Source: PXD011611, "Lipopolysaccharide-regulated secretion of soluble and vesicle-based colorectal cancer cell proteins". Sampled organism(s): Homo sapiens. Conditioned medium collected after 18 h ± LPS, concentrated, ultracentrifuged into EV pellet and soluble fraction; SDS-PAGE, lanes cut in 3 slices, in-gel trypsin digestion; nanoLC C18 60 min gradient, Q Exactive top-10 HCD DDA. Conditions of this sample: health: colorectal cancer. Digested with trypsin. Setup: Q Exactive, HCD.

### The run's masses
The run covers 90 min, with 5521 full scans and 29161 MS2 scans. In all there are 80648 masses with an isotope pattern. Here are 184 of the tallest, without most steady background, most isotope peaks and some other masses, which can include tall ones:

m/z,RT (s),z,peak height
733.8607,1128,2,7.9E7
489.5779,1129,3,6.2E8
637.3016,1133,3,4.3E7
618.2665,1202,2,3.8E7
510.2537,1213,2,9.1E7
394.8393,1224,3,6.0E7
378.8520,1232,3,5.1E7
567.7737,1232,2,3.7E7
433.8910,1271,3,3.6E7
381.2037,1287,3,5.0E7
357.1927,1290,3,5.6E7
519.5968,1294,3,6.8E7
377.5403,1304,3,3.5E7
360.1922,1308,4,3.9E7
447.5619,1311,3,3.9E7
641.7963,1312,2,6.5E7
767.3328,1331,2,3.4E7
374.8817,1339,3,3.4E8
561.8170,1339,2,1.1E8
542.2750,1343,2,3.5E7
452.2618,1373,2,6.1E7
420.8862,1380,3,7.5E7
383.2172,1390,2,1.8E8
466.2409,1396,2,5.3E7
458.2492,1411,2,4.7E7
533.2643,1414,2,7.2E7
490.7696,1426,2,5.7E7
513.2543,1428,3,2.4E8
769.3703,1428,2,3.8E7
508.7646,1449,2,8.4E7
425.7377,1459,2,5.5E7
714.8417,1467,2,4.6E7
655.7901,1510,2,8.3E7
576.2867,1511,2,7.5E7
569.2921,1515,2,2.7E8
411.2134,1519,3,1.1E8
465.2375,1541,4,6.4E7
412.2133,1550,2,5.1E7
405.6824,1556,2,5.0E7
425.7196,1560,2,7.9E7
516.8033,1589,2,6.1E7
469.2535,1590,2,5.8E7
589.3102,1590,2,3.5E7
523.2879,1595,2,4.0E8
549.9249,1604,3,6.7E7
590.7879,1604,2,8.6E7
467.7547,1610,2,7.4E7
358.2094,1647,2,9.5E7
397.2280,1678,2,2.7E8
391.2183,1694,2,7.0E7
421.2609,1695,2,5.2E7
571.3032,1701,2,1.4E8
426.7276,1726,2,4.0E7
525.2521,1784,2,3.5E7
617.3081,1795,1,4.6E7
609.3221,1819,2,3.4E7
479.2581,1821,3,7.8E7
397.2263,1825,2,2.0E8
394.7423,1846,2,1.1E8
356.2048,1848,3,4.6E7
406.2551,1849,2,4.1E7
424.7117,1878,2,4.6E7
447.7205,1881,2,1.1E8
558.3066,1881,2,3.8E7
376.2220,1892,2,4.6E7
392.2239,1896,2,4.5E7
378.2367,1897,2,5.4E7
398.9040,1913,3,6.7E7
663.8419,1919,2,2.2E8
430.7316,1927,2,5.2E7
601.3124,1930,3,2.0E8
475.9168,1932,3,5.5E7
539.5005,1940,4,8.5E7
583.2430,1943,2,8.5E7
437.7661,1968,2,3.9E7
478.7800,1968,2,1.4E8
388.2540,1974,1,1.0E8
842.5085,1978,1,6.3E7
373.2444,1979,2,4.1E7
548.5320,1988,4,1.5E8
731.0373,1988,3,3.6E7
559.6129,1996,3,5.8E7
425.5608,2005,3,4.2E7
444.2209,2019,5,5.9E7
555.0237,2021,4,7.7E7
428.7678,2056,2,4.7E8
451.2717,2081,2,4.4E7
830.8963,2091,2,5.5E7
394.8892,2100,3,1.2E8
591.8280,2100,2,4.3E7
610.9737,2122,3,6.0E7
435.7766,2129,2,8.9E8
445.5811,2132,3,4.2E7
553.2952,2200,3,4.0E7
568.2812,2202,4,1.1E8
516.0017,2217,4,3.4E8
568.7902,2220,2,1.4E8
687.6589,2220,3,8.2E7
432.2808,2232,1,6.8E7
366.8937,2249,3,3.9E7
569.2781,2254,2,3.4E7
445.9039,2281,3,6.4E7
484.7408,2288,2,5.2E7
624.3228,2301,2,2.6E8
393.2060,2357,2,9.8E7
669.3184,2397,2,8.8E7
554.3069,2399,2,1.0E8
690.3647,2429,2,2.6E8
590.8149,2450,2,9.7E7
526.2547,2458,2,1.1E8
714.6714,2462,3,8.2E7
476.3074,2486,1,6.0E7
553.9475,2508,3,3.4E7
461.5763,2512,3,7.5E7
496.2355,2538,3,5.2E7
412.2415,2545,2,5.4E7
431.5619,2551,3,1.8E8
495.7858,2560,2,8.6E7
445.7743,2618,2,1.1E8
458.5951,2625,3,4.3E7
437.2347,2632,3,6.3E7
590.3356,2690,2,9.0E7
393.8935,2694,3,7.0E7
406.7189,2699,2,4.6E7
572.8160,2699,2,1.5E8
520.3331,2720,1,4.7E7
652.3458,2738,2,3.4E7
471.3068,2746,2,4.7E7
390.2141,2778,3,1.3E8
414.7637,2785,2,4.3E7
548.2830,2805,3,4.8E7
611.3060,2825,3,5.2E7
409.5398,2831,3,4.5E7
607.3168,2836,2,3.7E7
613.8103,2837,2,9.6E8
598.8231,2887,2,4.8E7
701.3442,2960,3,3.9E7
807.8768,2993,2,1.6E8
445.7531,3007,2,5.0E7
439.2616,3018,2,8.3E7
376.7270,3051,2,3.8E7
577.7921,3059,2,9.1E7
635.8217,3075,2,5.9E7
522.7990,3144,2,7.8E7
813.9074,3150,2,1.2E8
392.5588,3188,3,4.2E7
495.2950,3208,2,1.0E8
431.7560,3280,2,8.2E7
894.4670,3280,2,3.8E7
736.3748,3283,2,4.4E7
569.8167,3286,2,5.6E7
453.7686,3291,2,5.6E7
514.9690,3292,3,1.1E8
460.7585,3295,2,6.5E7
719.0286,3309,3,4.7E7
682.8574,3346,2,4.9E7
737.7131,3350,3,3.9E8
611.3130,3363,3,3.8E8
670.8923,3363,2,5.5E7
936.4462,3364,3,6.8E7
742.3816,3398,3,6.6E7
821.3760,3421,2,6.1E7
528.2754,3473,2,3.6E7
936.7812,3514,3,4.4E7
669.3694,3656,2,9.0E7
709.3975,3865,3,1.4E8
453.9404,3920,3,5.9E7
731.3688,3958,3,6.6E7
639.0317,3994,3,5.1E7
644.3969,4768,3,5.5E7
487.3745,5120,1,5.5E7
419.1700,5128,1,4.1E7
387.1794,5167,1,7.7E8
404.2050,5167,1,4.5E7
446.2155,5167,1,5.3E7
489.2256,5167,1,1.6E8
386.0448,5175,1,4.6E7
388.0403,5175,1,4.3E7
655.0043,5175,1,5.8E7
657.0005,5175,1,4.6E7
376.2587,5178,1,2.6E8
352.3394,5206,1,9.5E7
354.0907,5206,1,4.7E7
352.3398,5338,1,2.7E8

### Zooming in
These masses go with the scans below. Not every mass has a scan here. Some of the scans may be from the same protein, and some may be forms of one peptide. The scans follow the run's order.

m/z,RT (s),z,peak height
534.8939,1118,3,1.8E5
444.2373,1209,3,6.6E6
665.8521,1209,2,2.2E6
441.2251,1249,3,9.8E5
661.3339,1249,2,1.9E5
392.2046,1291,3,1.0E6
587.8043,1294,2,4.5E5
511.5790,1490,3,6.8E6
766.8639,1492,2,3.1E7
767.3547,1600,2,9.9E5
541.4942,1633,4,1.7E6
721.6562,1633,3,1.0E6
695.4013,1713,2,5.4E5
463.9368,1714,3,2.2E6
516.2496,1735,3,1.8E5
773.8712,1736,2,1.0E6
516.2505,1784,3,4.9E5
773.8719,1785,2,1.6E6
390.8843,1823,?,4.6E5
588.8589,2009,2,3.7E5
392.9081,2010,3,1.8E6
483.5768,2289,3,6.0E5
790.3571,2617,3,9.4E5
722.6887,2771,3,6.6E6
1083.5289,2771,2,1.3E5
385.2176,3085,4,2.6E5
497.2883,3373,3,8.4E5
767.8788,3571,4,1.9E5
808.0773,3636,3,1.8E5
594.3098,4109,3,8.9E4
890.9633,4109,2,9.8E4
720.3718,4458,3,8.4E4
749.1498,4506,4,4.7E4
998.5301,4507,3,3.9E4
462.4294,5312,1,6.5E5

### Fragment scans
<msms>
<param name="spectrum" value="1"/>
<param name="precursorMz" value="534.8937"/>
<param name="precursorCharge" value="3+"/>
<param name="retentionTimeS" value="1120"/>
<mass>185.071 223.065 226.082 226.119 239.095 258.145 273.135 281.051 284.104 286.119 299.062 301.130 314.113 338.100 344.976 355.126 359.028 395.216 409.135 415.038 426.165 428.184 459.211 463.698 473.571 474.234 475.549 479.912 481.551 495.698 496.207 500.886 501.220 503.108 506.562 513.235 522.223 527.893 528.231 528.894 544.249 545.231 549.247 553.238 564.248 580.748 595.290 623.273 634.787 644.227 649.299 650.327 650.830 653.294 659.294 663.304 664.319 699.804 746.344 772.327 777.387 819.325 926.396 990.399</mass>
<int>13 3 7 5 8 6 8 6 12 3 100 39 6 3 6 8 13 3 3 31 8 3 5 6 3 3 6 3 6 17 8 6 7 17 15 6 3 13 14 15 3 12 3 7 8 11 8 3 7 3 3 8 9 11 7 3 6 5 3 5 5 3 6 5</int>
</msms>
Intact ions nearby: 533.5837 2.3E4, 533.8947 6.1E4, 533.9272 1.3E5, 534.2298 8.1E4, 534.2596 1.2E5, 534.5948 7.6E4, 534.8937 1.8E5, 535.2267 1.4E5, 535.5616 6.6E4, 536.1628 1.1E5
Fragment matches:
  459.21 y(3) +HM(+15.99)R
  659.29 y(5) +AE
  819.33 y(6) +C(+57.02)
  990.40 y(8) +GN
  495.70 y(8)++
  545.23 y(9)++ +V
  580.75 y(10)++ +A
  395.22 y(3)-CH4SO
  286.12 y(4)-NH3++
  463.70 y(8)-CH4SO++
  513.24 y(9)-CH4SO++
  226.08 b(2)-NH3
  355.13 b(3)-NH3
  426.17 b(4)-NH3
  496.21 b(5)-H2O
  595.29 b(6)-H2O
  653.29 b(7)-NH3
  926.40 b(9)-H2O
  528.89 precursor-H2O+++
Peptide call: QNEAAVGNC(+57.02)AEHM(+15.99)R [0.90]

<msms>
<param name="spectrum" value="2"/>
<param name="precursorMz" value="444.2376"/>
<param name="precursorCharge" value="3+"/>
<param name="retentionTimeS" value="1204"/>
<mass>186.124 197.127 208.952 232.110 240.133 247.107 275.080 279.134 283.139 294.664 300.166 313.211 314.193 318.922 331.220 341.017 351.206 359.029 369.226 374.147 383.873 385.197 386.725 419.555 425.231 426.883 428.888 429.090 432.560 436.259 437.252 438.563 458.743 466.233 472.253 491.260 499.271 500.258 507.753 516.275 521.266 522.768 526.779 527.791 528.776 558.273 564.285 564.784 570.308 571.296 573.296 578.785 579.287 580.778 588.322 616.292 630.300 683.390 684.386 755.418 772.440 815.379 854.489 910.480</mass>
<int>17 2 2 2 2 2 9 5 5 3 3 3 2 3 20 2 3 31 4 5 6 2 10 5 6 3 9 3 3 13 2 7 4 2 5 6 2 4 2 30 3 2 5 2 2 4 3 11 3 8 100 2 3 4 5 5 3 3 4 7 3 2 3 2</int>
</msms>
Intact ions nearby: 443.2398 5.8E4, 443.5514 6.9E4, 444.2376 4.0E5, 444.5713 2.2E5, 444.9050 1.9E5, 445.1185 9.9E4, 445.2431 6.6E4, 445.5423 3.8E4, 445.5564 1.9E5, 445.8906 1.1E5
Fragment matches:
  331.22 y(2) +RR
  588.32 y(5) +AAD
  294.66 y(5)++
  351.21 y(6)++ +I
  772.44 y(7) +A
  386.73 y(7)++
  436.26 y(8)++ +V
  516.28 y(9)++ +C(+57.02)
  573.30 y(10)++ +N
  425.23 y(11)+++ +K
  186.12 b(2) +GK
  300.17 b(3) +N
  630.30 b(6) +C(+57.02)VA
  313.21 y(2)-H2O
  314.19 y(2)-NH3
  499.27 y(4)-H2O
  500.26 y(4)-NH3
  570.31 y(5)-H2O
  571.30 y(5)-NH3
  683.39 y(6)-H2O
  755.42 y(7)-NH3
  854.49 y(8)-NH3
  564.29 y(10)-H2O++
  564.78 y(10)-NH3++
  283.14 b(3)-NH3
  438.56 precursor-NH3+++
  275.08 internal-NC(+57.02)
  374.15 internal-NC(+57.02)V
Peptide call: GKNC(+57.02)VAIAADRR [0.99]

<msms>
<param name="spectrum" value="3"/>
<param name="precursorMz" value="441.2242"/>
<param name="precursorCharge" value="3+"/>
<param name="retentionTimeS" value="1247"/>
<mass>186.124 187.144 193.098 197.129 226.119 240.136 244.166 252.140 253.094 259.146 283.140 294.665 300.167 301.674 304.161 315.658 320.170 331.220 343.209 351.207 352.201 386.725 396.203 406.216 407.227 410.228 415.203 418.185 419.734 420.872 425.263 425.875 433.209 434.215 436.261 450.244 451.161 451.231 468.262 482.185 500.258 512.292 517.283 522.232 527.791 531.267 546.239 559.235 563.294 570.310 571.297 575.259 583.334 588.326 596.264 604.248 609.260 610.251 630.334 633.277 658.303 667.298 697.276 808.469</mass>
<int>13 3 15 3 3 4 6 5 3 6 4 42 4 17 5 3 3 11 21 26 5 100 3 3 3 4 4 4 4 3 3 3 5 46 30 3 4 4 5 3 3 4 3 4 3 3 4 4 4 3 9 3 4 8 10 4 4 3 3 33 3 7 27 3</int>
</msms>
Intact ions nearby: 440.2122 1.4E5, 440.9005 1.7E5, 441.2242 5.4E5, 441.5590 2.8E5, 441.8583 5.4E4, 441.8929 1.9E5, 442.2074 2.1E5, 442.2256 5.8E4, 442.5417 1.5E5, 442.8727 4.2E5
Compared with scan 2, the neutral mass is about 9.04 Da lighter. Shared peaks include that scan's b(2), b(3), y(2), y(5), y(5)++, y(6)++, y(7)++ and y(8)++.
Fragment matches:
  331.22 y(2) +RR
  517.28 y(4) +AD
  259.15 y(4)++
  588.33 y(5) +A
  294.67 y(5)++
  351.21 y(6)++ +I
  386.73 y(7)++ +A
  436.26 y(8)++ +V
  186.12 b(2) +GK
  300.17 b(3) +N
  451.16 b(4) +C(+47.98)
  500.26 y(4)-NH3
  570.31 y(5)-H2O
  571.30 y(5)-NH3
  283.14 b(3)-NH3
Peptide call: GKNC(+47.98)VAIAADRR [0.90]

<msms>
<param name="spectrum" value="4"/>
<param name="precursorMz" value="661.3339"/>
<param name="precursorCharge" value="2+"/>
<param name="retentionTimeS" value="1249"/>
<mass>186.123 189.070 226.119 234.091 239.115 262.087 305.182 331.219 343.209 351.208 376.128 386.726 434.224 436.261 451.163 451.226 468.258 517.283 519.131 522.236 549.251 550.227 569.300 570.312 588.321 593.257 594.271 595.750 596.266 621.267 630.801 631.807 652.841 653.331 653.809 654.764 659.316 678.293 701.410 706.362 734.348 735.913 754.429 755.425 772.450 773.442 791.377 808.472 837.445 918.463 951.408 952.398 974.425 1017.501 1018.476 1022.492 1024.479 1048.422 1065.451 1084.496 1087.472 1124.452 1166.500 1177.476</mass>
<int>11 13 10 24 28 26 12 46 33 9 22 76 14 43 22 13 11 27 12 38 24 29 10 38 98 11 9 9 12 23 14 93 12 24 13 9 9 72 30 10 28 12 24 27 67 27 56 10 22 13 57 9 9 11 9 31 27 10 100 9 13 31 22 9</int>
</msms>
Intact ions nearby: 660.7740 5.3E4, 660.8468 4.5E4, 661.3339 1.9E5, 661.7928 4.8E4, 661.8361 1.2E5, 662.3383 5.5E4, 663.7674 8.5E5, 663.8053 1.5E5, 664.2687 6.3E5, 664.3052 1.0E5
Same neutral mass as scan 3, at another charge and at about the same time. Recurring here: scan 3's b(2), b(4), y(2), y(4), y(5), y(6)++, y(7)++ and y(8)++.
Fragment matches:
  331.22 y(2) +RR
  517.28 y(4) +AD
  588.32 y(5) +A
  701.41 y(6) +I
  351.21 y(6)++
  772.45 y(7) +A
  386.73 y(7)++
  436.26 y(8)++ +V
  1022.49 y(9) +C(+47.98)
  186.12 b(2) +GK
  451.16 b(4) +NC(+47.98)
  550.23 b(5) +V
  621.27 b(6) +A
  734.35 b(7) +I
  570.31 y(5)-H2O
  754.43 y(7)-H2O
  755.43 y(7)-NH3
  974.43 b(10)-NH3
  522.24 a(5)
Peptide call: GKNC(+47.98)VAIAADRR [0.85]; else anything else [0.15]

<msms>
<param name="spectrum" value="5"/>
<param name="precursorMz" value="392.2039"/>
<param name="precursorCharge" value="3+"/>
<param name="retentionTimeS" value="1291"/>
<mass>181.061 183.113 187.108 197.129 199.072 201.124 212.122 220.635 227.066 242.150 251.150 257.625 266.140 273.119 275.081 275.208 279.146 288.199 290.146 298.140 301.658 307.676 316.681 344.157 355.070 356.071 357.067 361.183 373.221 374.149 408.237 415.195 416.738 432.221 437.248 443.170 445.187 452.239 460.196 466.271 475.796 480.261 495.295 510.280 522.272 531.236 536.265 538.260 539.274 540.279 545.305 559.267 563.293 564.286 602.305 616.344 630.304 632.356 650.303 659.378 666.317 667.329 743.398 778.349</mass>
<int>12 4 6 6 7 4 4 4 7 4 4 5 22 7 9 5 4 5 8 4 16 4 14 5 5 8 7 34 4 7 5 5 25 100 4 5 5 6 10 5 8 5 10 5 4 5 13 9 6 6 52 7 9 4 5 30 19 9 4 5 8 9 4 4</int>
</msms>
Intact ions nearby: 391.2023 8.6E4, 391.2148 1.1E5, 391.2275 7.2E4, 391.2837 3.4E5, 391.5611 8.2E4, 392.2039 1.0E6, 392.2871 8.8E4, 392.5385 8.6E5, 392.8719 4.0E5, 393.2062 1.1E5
Relative to scan 2, the neutral mass is about 156.10 Da lighter. Shared peaks include scan 2's b(6). Shifted by that mass: scan 2's y(5) to 432.22 (y(4) here), y(7) to 616.34 (y(6) here).
Fragment matches:
  290.15 y(2) +DR
  361.18 y(3) +A
  432.22 y(4) +A
  545.31 y(5) +I
  616.34 y(6) +A
  460.20 b(4)
  559.27 b(5) +V
  630.30 b(6) +A
  273.12 y(2)-NH3
  344.16 y(3)-NH3
  415.20 y(4)-NH3
  443.17 b(4)-NH3
  602.31 a(6)
  275.08 internal-NC(+57.02)
  374.15 internal-NC(+57.02)V
  445.19 internal-NC(+57.02)VA
Peptide call: GKNC(+57.02)VAIAADR [0.99]

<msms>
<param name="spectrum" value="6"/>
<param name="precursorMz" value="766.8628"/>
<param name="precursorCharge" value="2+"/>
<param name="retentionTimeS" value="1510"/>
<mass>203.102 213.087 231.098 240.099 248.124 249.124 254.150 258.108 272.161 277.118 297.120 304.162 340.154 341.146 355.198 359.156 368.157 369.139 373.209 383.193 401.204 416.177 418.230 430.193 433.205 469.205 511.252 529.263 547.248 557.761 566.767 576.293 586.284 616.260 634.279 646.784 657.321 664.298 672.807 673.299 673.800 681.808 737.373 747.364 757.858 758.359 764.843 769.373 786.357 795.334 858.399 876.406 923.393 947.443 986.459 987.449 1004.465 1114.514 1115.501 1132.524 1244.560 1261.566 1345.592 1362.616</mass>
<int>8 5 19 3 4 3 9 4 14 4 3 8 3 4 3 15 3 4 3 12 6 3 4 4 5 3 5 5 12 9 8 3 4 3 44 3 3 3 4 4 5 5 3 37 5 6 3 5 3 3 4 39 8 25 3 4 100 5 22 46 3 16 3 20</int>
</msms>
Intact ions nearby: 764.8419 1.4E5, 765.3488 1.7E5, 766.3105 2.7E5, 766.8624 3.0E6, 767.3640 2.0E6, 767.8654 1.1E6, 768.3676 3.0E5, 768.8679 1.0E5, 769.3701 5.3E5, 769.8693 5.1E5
Fragment matches:
  304.16 y(2) +ER
  433.21 y(3) +E
  547.25 y(4) +N
  634.28 y(5) +S
  747.36 y(6) +L
  876.41 y(7) +E
  947.44 y(8) +A
  1004.47 y(9) +G
  1132.52 y(10) +Q
  566.77 y(10)++
  1261.57 y(11) +E
  1362.62 y(12) +T
  681.81 y(12)++
  272.16 b(3) +AVT
  401.20 b(4) +E
  529.26 b(5) +Q
  586.28 b(6) +G
  657.32 b(7) +A
  786.36 b(8) +E
  416.18 y(3)-NH3
  858.40 y(7)-H2O
  430.19 y(7)-NH3++
  1114.51 y(10)-H2O
  1115.50 y(10)-NH3
  557.76 y(10)-H2O++
  1345.59 y(12)-NH3
  672.81 y(12)-H2O++
  673.30 y(12)-NH3++
  254.15 b(3)-H2O
  383.19 b(4)-H2O
  511.25 b(5)-H2O
  373.21 a(4)
  757.86 precursor-H2O++
  203.10 internal-TE-CO
  213.09 internal-TE-H2O
  231.10 internal-TE
  240.10 internal-EQ-H2O
  258.11 internal-EQ
  341.15 internal-TEQ-H2O
  359.16 internal-TEQ
  673.80 y(12)-NH3++ iso1
  758.36 precursor-H2O++ iso1
Peptide call: AVTEQGAELSNEER [0.99]

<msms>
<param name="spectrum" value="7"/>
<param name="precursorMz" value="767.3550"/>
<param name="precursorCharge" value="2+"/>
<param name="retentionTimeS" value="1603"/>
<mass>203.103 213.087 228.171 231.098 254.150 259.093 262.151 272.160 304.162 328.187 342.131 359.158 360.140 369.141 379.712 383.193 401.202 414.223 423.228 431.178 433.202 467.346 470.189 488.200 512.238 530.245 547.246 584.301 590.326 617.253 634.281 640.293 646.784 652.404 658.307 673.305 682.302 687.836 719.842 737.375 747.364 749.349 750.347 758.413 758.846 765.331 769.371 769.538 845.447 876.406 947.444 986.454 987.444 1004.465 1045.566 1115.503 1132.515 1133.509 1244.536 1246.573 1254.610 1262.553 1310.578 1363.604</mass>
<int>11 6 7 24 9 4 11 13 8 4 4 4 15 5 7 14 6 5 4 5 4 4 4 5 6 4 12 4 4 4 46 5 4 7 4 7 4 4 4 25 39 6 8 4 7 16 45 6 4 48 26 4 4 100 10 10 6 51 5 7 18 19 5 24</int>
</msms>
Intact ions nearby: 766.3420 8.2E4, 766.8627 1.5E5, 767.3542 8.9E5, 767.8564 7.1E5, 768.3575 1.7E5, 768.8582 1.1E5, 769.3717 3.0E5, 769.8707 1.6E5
Against scan 6, this peptide measures about 0.98 Da heavier. The peaks in common include scan 6's y(2), y(3), y(4), y(5), y(6), y(7), y(8) and y(9). Shifted by that mass: scan 6's b(5) to 530.25, b(7) to 658.31, y(10) to 1133.51, y(11) to 1262.55, y(12) to 1363.60.
Fragment matches:
  304.16 y(2) +ER
  433.20 y(3) +E
  547.25 y(4) +N
  634.28 y(5) +S
  747.36 y(6) +L
  876.41 y(7) +E
  947.44 y(8) +A
  1004.47 y(9) +G
  1133.51 y(10) +Q(+0.98)
  1262.55 y(11) +E
  1363.60 y(12) +T
  682.30 y(12)++
  272.16 b(3) +AVT
  401.20 b(4) +E
  530.25 b(5) +Q(+0.98)
  658.31 b(7) +GA
  617.25 y(5)-NH3
  986.45 y(9)-H2O
  1115.50 y(10)-H2O
  1244.54 y(11)-H2O
  254.15 b(3)-H2O
  383.19 b(4)-H2O
  512.24 b(5)-H2O
  640.29 b(7)-H2O
  758.85 precursor-NH3++
  203.10 internal-TE-CO
  213.09 internal-TE-H2O
  231.10 internal-TE
  259.09 internal-EQ(+0.98)
  342.13 internal-TEQ(+0.98)-H2O
  360.14 internal-TEQ(+0.98)
Peptide call: AVTEQ(+0.98)GAELSNEER [0.99]

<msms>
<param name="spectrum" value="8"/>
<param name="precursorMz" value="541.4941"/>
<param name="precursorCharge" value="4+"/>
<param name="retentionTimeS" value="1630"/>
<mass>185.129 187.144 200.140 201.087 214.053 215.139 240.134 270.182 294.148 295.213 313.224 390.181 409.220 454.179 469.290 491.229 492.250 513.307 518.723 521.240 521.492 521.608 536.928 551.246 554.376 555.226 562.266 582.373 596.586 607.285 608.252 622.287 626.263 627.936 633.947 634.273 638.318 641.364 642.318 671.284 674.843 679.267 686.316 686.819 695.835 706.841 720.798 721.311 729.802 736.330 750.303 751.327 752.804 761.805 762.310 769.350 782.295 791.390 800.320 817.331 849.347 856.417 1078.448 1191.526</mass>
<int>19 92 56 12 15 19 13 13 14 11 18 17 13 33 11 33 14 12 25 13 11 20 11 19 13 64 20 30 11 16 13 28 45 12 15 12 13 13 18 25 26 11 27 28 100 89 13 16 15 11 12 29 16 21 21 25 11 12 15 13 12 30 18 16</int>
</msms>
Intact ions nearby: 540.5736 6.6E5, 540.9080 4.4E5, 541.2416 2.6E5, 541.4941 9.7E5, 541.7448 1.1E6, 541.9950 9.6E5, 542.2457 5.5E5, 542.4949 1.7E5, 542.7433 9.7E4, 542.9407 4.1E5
Fragment matches:
  294.15 y(2) +M(+15.99)K
  454.18 y(3) +C(+57.02)
  555.23 y(4) +T
  626.26 y(5) +A
  761.81 y(12)++
  200.14 b(2) +AK
  313.22 b(3) +L
  513.31 b(5) +AE
  641.36 b(6) +Q
  638.32 b(11)++
  695.84 b(12)++ +D
  769.35 b(13)++ +M(+15.99)
  390.18 y(3)-CH4SO
  491.23 y(4)-CH4SO
  562.27 y(5)-CH4SO
  608.25 y(5)-H2O
  729.80 y(12)-CH4SO++
  752.80 y(12)-H2O++
  295.21 b(3)-H2O
  762.31 y(12)++ iso1
Peptide call: AKLAEQAERYDDM(+15.99)ATC(+57.02)M(+15.99)K [0.99]

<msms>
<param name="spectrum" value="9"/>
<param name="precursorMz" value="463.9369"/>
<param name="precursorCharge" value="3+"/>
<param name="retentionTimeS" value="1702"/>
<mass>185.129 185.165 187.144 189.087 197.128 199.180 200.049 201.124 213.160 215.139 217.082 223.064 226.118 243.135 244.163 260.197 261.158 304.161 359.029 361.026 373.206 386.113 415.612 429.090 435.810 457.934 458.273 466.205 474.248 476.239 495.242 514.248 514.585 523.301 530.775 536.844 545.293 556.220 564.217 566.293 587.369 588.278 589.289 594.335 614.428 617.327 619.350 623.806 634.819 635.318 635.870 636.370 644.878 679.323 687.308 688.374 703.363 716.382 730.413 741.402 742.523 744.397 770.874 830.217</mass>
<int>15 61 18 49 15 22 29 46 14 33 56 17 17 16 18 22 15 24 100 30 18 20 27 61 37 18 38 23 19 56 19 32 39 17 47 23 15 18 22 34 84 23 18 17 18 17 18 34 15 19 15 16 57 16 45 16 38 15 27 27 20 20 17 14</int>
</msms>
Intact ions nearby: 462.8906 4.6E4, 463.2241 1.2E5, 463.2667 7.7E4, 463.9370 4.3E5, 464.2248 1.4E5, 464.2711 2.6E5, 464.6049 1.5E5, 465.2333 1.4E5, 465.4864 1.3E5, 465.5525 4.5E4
Fragment matches:
  260.20 y(2) +IK
  187.14 y(3)++ +L
  614.43 y(5) +LQ
  742.52 y(6) +K
  435.81 y(7)++ +K
  536.84 y(9)++ +SD
  587.37 y(10)++ +T
  644.88 y(11)++ +D
  217.08 b(2) +TD
  635.87 y(11)-H2O++
  636.37 y(11)-NH3++
  189.09 a(2)
  457.93 precursor-H2O+++
Peptide call: TDTSDKKLQLIK [0.99]

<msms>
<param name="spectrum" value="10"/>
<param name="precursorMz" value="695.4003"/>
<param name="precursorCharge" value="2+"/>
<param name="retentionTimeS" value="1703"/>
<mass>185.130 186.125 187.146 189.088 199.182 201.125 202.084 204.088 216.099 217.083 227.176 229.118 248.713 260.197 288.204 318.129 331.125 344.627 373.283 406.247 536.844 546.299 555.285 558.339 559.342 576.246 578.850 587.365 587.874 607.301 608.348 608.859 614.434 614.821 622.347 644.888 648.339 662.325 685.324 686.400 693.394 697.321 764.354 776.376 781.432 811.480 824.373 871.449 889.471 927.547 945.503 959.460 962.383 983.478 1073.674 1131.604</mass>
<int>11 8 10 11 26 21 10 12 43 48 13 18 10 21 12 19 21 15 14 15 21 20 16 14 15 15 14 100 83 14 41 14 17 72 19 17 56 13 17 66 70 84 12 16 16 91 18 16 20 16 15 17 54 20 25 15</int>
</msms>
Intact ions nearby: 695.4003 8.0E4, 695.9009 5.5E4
Same neutral mass as scan 9, at another charge and at about the same time. Shared peaks include that scan's b(2), y(2), y(5), y(9)++, y(10)++ and y(11)++.
Fragment matches:
  260.20 y(2) +IK
  373.28 y(3) +L
  614.43 y(5) +LQ
  536.84 y(9)++
  587.37 y(10)++ +T
  644.89 y(11)++ +D
  217.08 b(2) +TD
  318.13 b(3) +T
  776.38 b(7)
  889.47 b(8) +L
  622.35 b(11)++ +QLI
  578.85 y(10)-NH3++
  871.45 b(8)-H2O
  189.09 a(2)
  686.40 precursor-H2O++
Peptide call: TDTSDKKLQLIK [0.99]

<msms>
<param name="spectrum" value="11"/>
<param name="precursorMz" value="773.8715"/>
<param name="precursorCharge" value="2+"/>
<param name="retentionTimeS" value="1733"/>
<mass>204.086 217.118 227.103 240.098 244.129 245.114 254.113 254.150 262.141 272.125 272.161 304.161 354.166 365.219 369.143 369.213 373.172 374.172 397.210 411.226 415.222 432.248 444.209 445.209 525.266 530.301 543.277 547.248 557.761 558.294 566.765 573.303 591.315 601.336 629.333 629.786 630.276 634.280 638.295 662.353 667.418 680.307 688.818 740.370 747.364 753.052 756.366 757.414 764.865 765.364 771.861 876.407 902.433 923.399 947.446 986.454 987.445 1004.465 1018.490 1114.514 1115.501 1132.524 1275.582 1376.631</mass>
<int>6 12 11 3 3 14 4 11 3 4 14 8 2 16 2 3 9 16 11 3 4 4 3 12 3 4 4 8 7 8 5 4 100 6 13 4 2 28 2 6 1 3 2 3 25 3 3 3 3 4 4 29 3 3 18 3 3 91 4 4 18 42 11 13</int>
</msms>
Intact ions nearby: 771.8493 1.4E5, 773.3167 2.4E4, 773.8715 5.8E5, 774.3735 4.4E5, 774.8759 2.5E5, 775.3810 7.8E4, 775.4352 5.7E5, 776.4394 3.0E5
Against scan 6, this peptide measures about 14.02 Da heavier. The peaks in common include that scan's y(4), y(5), y(6), y(7), y(8), y(9), y(10) and y(10)++. Shifted by that mass, divided by the ion's charge: that scan's b(4) to 415.22, b(5) to 543.28, y(11) to 1275.58, y(12) to 1376.63, y(12)++ to 688.82.
Fragment matches:
  304.16 y(2) +ER
  547.25 y(4) +NE
  634.28 y(5) +S
  747.36 y(6) +L
  876.41 y(7) +E
  947.45 y(8) +A
  1004.47 y(9) +G
  1132.52 y(10) +Q
  566.77 y(10)++
  1275.58 y(11) +E(+14.02)
  638.30 y(11)++
  1376.63 y(12) +T
  688.82 y(12)++
  272.16 b(3) +AVT
  415.22 b(4) +E(+14.02)
  543.28 b(5) +Q
  986.45 y(9)-H2O
  987.45 y(9)-NH3
  1114.51 y(10)-H2O
  1115.50 y(10)-NH3
  557.76 y(10)-H2O++
  629.79 y(11)-NH3++
  680.31 y(12)-NH3++
  254.15 b(3)-H2O
  397.21 b(4)-H2O
  525.27 b(5)-H2O
  764.87 precursor-H2O++
  765.36 precursor-NH3++
  217.12 internal-TE(+14.02)-CO
  227.10 internal-TE(+14.02)-H2O
  244.13 internal-E(+14.02)Q-CO
  245.11 internal-TE(+14.02)
  254.11 internal-E(+14.02)Q-H2O
  272.13 internal-E(+14.02)Q
  373.17 internal-TE(+14.02)Q
  444.21 internal-ELSN
Peptide call: AVTE(+14.02)QGAELSNEER [0.90]

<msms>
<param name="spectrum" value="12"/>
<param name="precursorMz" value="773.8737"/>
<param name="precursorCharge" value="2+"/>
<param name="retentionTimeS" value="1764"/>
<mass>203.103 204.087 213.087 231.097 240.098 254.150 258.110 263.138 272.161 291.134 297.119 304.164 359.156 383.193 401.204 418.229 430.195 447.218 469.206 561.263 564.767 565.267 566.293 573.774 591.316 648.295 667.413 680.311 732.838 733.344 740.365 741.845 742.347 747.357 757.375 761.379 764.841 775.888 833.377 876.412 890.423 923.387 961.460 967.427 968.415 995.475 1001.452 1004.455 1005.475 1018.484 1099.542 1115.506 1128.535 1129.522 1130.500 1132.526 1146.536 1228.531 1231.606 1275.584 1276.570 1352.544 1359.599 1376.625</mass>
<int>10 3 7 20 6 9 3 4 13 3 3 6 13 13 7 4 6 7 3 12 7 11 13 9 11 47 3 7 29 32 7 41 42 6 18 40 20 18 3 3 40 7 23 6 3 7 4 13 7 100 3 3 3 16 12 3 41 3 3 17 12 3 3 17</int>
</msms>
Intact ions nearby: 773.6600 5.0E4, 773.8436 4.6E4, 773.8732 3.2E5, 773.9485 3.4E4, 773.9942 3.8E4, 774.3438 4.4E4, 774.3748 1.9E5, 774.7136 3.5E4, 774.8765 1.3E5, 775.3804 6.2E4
Same precursor as scan 11. A modification may sit on another residue here, which would move the fragments between the two sites. Recurring here: scan 11's b(3), y(2), y(11) and y(12).
Fragment matches:
  304.16 y(2) +ER
  447.22 y(3) +E(+14.02)
  561.26 y(4) +N
  648.30 y(5) +S
  761.38 y(6) +L
  890.42 y(7) +E
  961.46 y(8) +A
  1018.48 y(9) +G
  1146.54 y(10) +Q
  573.77 y(10)++
  1275.58 y(11) +E
  1376.63 y(12) +T
  272.16 b(3) +AVT
  401.20 b(4) +E
  430.20 y(3)-NH3
  1001.45 y(9)-NH3
  1128.54 y(10)-H2O
  1129.52 y(10)-NH3
  564.77 y(10)-H2O++
  1359.60 y(12)-NH3
  680.31 y(12)-NH3++
  254.15 b(3)-H2O
  383.19 b(4)-H2O
  203.10 internal-TE-CO
  213.09 internal-TE-H2O
  231.10 internal-TE
  240.10 internal-EQ-H2O
  258.11 internal-EQ
  359.16 internal-TEQ
Peptide call: AVTEQGAELSNE(+14.02)ER [0.85]; else anything else [0.15]

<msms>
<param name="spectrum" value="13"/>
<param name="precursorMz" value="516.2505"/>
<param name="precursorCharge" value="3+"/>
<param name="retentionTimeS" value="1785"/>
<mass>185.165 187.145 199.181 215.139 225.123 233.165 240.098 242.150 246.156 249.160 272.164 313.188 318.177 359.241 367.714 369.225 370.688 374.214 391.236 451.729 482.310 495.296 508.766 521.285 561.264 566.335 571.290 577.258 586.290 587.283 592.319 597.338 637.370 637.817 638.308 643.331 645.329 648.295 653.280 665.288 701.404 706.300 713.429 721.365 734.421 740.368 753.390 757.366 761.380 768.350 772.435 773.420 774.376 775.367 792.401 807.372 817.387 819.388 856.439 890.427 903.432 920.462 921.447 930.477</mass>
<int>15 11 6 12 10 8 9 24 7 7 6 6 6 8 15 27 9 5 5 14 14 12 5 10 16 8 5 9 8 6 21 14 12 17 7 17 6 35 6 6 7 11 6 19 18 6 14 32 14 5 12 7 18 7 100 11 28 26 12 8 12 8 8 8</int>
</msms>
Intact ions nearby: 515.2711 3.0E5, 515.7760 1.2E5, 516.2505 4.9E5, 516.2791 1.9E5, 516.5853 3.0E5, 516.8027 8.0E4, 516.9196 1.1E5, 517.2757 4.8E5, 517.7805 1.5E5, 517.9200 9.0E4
Fragment matches:
  318.18 y(2) +E(+14.02)R
  561.26 y(4) +NE
  648.30 y(5) +S
  761.38 y(6) +L
  890.43 y(7) +E
  272.16 b(3) +AVT
  586.29 b(6) +EQG
  768.35 b(8)-H2O
Peptide call: AVTEQGAELSNEE(+14.02)R [0.35]; else anything else [0.65]

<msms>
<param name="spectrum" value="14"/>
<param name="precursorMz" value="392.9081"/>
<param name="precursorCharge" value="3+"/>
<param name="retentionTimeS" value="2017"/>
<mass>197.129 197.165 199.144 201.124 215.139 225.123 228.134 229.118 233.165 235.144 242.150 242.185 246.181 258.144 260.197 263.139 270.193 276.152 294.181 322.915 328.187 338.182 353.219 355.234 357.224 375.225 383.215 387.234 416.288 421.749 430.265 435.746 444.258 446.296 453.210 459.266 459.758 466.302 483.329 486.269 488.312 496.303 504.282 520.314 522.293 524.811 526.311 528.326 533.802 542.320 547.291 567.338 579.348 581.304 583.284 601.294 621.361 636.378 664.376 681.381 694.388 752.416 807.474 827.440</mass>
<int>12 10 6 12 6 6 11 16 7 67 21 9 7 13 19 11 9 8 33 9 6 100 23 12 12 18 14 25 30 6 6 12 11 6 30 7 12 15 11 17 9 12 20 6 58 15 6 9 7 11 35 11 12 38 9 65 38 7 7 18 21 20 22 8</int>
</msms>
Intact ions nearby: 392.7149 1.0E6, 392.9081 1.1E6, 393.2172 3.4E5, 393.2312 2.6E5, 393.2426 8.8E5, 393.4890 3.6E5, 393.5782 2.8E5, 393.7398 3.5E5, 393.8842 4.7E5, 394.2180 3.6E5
Fragment matches:
  338.18 y(2) +YR
  453.21 y(3) +D
  581.30 y(4) +K
  694.39 y(5) +I
  807.47 y(6) +L
  524.81 y(8)++ +LQ
  242.19 b(2) +KL
  483.33 b(4) +QL
  459.27 y(7)-H2O++
  459.76 y(7)-NH3++
  353.22 b(3)-NH3
  466.30 b(4)-NH3
  233.17 b(4)-H2O++
  387.23 precursor-NH3+++
  355.23 internal-LQL
Peptide call: KLQLIKDYR [0.99]

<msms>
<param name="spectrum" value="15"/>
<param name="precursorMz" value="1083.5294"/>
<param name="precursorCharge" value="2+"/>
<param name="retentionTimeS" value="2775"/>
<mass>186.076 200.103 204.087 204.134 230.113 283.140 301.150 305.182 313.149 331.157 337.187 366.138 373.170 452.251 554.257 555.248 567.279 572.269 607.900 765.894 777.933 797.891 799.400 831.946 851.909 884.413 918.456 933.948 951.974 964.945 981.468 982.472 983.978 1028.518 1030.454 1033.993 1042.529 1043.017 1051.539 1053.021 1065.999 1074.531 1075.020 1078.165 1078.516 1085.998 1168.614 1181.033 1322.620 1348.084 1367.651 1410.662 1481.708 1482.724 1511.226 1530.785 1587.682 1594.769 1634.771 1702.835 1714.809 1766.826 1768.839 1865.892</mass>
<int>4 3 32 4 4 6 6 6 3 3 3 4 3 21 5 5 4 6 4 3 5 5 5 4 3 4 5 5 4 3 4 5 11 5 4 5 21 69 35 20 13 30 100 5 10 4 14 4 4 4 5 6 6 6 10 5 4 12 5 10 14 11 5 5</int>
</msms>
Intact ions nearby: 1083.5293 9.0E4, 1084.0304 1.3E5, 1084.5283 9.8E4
Fragment matches:
  204.13 y(2) +GK
  305.18 y(3) +T
  452.25 y(4) +F
  567.28 y(5) +D
  884.41 y(8) +GM(+15.99)L
  981.47 y(9) +P
  1367.65 y(12) +TER
  1481.71 y(13) +N
  1594.77 y(14) +I
  797.89 y(14)++
  1766.83 y(16) +GD
  1865.89 y(17) +V
  983.98 y(18)++ +T
  200.10 b(2) +QA
  301.15 b(3) +T
  572.27 b(6) +VGD
  799.40 b(8) +IN
  1714.81 b(16)
  1530.79 y(14)-CH4SO
  765.89 y(14)-CH4SO++
  1702.84 y(16)-CH4SO
  951.97 y(18)-CH4SO++
  283.14 b(3)-H2O
  554.26 b(6)-H2O
  555.25 b(6)-NH3
  1322.62 b(13)-NH3
  1074.53 precursor-H2O++
  1075.02 precursor-NH3++
  373.17 internal-TVGD
  982.47 y(9) iso1
Peptide call: QATVGDINTERPGM(+15.99)LDFTGK [0.99]

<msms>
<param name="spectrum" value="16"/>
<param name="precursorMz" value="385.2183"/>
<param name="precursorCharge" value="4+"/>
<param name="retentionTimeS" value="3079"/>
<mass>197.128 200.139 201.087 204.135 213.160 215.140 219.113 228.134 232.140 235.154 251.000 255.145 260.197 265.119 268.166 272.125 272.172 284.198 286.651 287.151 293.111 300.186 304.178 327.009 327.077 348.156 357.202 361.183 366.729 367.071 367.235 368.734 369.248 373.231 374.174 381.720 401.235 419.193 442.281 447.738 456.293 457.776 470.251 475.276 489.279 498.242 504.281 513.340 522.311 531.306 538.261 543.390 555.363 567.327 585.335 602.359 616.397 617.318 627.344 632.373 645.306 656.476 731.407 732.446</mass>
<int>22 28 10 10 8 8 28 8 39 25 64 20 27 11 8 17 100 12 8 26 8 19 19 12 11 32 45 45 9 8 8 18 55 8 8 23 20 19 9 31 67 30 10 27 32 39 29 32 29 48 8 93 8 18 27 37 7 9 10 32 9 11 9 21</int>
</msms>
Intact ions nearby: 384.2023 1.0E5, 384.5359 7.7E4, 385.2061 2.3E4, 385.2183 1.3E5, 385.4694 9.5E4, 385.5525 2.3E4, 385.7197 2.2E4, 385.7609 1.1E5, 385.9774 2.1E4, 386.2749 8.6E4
Fragment matches:
  232.14 y(2) +GR
  361.18 y(3) +E
  489.28 y(4) +K
  602.36 y(5) +L
  731.41 y(6) +E
  447.74 y(7)++ +Y
  504.28 y(8)++ +L
  304.18 b(2) +FR
  531.31 b(4) +LN
  585.34 y(5)-NH3
  357.20 y(6)-H2O++
  287.15 b(2)-NH3
Peptide call: FRLNLYELKEGR [0.99]

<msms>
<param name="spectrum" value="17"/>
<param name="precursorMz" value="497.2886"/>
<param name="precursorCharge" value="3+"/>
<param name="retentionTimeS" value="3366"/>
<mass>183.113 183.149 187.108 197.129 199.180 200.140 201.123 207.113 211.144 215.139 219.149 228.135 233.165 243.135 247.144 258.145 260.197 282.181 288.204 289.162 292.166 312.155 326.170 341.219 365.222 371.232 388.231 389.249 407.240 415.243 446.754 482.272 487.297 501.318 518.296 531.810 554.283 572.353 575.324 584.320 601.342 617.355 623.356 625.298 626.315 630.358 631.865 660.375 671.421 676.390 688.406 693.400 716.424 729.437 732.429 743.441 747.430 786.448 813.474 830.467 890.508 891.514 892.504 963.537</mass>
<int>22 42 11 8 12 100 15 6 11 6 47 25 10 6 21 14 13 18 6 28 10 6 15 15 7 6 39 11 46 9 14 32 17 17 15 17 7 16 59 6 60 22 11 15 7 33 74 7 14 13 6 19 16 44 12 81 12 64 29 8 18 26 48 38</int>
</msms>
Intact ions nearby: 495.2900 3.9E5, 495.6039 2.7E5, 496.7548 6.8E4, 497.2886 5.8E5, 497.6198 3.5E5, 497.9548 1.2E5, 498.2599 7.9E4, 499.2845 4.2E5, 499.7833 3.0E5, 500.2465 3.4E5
Fragment matches:
  289.16 y(3) +GGR
  388.23 y(4) +V
  487.30 y(5) +V
  601.34 y(6) +N
  729.44 y(7) +K
  365.22 y(7)++
  892.50 y(8) +Y
  446.75 y(8)++
  963.54 y(9) +A
  482.27 y(9)++
  531.81 y(10)++ +V
  575.32 y(11)++ +S
  631.87 y(12)++ +L
  688.41 y(13)++ +L
  228.14 b(2) +NL
  341.22 b(3) +L
  584.32 y(6)-NH3
  623.36 y(12)-NH3++
  200.14 a(2)
  183.11 internal-LS-H2O
  187.11 internal-SV
  201.12 internal-LS
  258.15 internal-SVA
  292.17 internal-YK
  371.23 internal-LSVA
Peptide call: NLLSVAYKNVVGGR [0.99]

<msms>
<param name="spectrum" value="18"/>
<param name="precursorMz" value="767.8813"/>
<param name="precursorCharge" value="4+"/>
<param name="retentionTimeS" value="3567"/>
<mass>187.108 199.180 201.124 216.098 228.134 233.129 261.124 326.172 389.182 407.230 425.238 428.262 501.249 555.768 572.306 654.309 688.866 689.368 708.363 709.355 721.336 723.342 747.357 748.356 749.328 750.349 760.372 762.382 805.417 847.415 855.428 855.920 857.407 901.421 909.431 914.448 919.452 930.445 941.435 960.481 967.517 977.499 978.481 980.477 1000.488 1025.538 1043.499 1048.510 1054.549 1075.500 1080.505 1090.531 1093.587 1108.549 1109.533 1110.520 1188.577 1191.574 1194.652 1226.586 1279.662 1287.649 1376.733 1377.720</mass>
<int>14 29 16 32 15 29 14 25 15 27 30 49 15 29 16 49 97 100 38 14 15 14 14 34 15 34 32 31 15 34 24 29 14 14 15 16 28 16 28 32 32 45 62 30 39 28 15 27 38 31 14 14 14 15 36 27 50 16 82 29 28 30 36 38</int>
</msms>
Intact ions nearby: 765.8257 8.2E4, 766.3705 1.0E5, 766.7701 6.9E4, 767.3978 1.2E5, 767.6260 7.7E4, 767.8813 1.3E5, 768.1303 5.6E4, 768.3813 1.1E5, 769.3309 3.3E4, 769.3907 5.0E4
Fragment matches:
  572.31 y(4)
  967.52 y(8)
  1054.55 y(9) +S
  1279.66 y(11) +PQ
  1376.73 y(12) +P
  688.87 y(12)++
  762.38 y(13)++ +M(+15.99)
  187.11 b(2) +VS
  1075.50 b(10)
  1188.58 b(11) +I
  1287.65 b(12) +V
  708.36 b(13)++ +Q
  1090.53 b(20)-H2O++
  689.37 y(12)++ iso1
Peptide call: VSGDYGHPVYIVQEM(+15.99)PPQSPANIYYKV via the M+1 peak [0.90]

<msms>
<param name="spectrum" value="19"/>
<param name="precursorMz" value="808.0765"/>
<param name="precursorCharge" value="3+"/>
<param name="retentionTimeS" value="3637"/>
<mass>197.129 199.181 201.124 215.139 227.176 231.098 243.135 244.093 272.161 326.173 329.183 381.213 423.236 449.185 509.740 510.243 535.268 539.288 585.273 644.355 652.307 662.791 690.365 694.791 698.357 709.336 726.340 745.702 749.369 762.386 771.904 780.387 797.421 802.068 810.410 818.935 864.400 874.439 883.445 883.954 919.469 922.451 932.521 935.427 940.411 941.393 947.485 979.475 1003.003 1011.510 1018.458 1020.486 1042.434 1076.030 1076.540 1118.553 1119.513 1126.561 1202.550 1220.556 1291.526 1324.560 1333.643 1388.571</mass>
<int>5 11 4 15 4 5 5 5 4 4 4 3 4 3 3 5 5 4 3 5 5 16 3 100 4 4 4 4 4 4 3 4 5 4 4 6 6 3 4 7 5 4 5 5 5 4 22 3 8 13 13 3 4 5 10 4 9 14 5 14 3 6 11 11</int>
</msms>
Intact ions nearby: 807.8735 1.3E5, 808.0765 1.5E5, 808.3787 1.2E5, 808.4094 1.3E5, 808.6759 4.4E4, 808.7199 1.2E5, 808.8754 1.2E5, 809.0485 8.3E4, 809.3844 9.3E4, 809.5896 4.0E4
Fragment matches:
  381.21 y(3) +AYK
  762.39 y(13)++
  818.94 y(14)++ +L
  883.45 y(15)++ +E
  947.49 y(17)++ +GA
  1011.51 y(18)++ +Q
  1076.03 y(19)++ +E
  1126.56 y(20)++ +T
  272.16 b(3) +AVT
  810.41 y(14)-NH3++
  874.44 y(15)-H2O++
  1003.00 y(18)-NH3++
  802.07 precursor-H2O+++
  1076.54 y(19)++ iso1
Peptide call: AVTEQGAELSNEERN(+0.98)LLSVAYK [0.45]; else AVTEQGAELSN(+0.98)EERNLLSVAYK [0.35]; else anything else [0.20]

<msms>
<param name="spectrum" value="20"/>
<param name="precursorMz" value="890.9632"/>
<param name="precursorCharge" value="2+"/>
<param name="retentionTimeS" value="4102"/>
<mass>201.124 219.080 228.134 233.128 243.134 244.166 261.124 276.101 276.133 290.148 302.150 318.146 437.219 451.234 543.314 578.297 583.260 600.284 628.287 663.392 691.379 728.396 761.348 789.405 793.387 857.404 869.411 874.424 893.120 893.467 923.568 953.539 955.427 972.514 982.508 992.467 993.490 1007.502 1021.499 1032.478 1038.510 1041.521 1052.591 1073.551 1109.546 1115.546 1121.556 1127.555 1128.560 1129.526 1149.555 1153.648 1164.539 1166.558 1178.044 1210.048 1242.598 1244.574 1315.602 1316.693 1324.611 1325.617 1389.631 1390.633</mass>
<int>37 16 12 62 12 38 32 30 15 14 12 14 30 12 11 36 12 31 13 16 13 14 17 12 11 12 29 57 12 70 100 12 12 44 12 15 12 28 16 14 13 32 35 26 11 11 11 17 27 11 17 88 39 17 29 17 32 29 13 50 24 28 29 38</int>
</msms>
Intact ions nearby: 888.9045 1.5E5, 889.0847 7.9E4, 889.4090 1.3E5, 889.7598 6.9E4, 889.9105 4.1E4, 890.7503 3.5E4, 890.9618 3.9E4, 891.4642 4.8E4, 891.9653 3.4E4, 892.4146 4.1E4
Fragment matches: no assignments
Peptide call: no reliable match

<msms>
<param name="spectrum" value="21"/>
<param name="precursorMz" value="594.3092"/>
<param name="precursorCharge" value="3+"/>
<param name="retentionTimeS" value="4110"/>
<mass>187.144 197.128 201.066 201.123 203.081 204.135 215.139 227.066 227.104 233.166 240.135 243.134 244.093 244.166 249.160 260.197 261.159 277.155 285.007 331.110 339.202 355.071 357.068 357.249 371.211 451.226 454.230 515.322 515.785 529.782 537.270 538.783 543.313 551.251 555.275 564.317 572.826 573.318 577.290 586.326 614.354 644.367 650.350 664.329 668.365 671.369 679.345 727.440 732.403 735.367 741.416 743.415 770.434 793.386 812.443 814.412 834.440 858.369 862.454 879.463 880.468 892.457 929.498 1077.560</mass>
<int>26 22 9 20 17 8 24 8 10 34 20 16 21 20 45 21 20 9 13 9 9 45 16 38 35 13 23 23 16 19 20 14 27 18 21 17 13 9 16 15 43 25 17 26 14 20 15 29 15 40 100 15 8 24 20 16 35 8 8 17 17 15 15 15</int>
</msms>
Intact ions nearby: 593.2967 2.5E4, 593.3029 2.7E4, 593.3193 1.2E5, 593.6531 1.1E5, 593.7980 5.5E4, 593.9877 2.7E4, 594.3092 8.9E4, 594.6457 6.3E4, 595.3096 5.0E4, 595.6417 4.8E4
Fragment matches: no assignments
Peptide call: no confident match

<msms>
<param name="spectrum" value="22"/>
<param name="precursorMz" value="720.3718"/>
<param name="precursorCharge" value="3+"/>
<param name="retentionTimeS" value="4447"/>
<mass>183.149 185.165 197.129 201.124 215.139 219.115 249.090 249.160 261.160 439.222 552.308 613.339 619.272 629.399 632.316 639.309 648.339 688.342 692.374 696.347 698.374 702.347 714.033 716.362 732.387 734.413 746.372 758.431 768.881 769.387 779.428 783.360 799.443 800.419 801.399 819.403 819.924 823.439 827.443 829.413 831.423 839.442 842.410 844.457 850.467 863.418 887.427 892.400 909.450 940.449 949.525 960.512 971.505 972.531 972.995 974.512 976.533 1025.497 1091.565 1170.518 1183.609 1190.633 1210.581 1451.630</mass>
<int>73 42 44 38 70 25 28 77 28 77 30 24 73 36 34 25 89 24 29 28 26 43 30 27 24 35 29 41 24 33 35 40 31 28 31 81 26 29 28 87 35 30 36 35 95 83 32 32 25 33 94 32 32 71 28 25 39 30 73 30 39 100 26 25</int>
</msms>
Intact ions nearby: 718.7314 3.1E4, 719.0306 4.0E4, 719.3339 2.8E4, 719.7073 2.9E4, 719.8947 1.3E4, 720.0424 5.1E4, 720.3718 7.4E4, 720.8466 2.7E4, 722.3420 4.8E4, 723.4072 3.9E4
Fragment matches:
  439.22 y(3) +YEK
  552.31 y(4) +L
  779.43 y(6) +NL
  850.47 y(7) +A
  949.53 y(8) +V
  1183.61 y(10) +SM(+15.99)
  732.39 b(6)
  976.53 b(8) +LM
  1210.58 b(10) +SM(+15.99)
  613.34 b(5)-H2O
  215.14 a(2)
Peptide call: Q(+0.98)IKPYTLMSM(+15.99)VANLLYEK [0.40]; else Q(+0.98)IKPYTLM(+15.99)SMVANLLYEK [0.25]; else anything else [0.35]

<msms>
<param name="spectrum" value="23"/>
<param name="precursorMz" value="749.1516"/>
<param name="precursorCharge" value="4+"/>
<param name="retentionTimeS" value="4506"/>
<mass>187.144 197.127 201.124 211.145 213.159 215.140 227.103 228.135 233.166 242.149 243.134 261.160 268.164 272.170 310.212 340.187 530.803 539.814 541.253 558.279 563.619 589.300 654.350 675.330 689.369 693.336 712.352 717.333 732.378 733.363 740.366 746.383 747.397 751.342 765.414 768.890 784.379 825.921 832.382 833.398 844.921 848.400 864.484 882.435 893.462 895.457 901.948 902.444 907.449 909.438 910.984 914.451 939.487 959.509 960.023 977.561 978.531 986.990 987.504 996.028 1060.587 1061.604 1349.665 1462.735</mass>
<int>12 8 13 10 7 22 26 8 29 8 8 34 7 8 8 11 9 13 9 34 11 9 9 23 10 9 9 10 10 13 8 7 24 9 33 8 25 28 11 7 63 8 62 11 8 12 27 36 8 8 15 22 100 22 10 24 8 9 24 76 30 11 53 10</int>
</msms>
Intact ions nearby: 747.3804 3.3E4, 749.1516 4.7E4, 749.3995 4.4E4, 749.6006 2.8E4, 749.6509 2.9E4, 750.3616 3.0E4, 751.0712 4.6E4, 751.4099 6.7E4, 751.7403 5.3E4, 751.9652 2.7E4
Fragment matches:
  895.46 y(8)
  1349.67 y(12)
  675.33 y(12)++
  1462.74 y(13) +L
  844.92 y(15)++ +PE
  563.62 y(15)+++
  901.95 y(16)++ +N
  211.15 b(2) +LP
  765.41 b(7)
  864.48 b(8) +V
  977.56 b(9) +I
  747.40 b(7)-H2O
  1060.59 b(10)-H2O
  1061.60 b(10)-NH3
  310.21 internal-LPV
  340.19 internal-IPE
  654.35 internal-PESQVI
  902.44 y(16)++ iso1
Peptide call: LPIPESQVITINPELPVEEAAEDYAKK [0.90]

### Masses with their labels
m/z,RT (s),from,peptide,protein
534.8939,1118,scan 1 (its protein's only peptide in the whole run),QNEAAVGNC(+57.02)AEHM(+15.99)R,CHCHD5 (rests on one peptide)
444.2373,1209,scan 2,GKNC(+57.02)VAIAADRR,PSMB3
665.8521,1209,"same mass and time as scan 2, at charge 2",GKNC(+57.02)VAIAADRR,PSMB3
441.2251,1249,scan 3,GKNC(+47.98)VAIAADRR,PSMB3
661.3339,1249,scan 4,GKNC(+47.98)VAIAADRR,PSMB3
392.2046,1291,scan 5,GKNC(+57.02)VAIAADR,PSMB3
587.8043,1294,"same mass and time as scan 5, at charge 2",GKNC(+57.02)VAIAADR,PSMB3
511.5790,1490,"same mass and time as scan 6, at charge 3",AVTEQGAELSNEER,YWHAQ
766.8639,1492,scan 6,AVTEQGAELSNEER,YWHAQ
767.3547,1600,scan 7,AVTEQ(+0.98)GAELSNEER,YWHAQ
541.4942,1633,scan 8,AKLAEQAERYDDM(+15.99)ATC(+57.02)M(+15.99)K,YWHAQ
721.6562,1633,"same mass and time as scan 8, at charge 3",AKLAEQAERYDDM(+15.99)ATC(+57.02)M(+15.99)K,YWHAQ
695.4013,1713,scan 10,TDTSDKKLQLIK,YWHAQ
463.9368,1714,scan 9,TDTSDKKLQLIK,YWHAQ
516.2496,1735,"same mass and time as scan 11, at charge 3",AVTE(+14.02)QGAELSNEER,YWHAQ
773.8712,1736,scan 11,AVTE(+14.02)QGAELSNEER,YWHAQ
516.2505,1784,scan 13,AVTEQGAELSNEE(+14.02)R (only a guess),"YWHAQ, if the peptide is right"
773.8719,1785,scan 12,AVTEQGAELSNE(+14.02)ER,YWHAQ
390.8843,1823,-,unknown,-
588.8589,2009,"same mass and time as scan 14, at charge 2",KLQLIKDYR,YWHAQ
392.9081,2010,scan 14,KLQLIKDYR,YWHAQ
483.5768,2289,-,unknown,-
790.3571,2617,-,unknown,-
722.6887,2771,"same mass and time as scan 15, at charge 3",QATVGDINTERPGM(+15.99)LDFTGK,DBI
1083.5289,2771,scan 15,QATVGDINTERPGM(+15.99)LDFTGK,DBI
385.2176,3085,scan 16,FRLNLYELKEGR,PSMB3
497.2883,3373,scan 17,NLLSVAYKNVVGGR,YWHAQ
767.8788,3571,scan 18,VSGDYGHPVYIVQEM(+15.99)PPQSPANIYYKV via the M+1 peak,EFNB1 (or a close relative)
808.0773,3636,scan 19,AVTEQGAELSNEERN(+0.98)LLSVAYK (site uncertain),YWHAQ
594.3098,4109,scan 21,unknown,-
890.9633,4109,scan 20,unknown,-
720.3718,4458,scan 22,Q(+0.98)IKPYTLMSM(+15.99)VANLLYEK (only a guess),"PSMB3, if the peptide is right"
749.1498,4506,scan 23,LPIPESQVITINPELPVEEAAEDYAKK,PGLS
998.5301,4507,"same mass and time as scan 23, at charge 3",LPIPESQVITINPELPVEEAAEDYAKK,PGLS
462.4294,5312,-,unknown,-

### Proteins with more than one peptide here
- Scans 2, 3, 4, 5 and 16: 3 peptides of Proteasome subunit beta type-3 (PSMB3, P49720). These scans cover residues 16-27 and 69-80 of its 205 residues. Scan 22 may belong here too.
- Scans 6, 7, 8, 9, 10, 11, 12, 14, 17 and 19: 6 peptides of 14-3-3 protein theta (YWHAQ, P27348). These scans cover residues 10-55 and 69-83 of its 245 residues. Scan 13 may belong here too.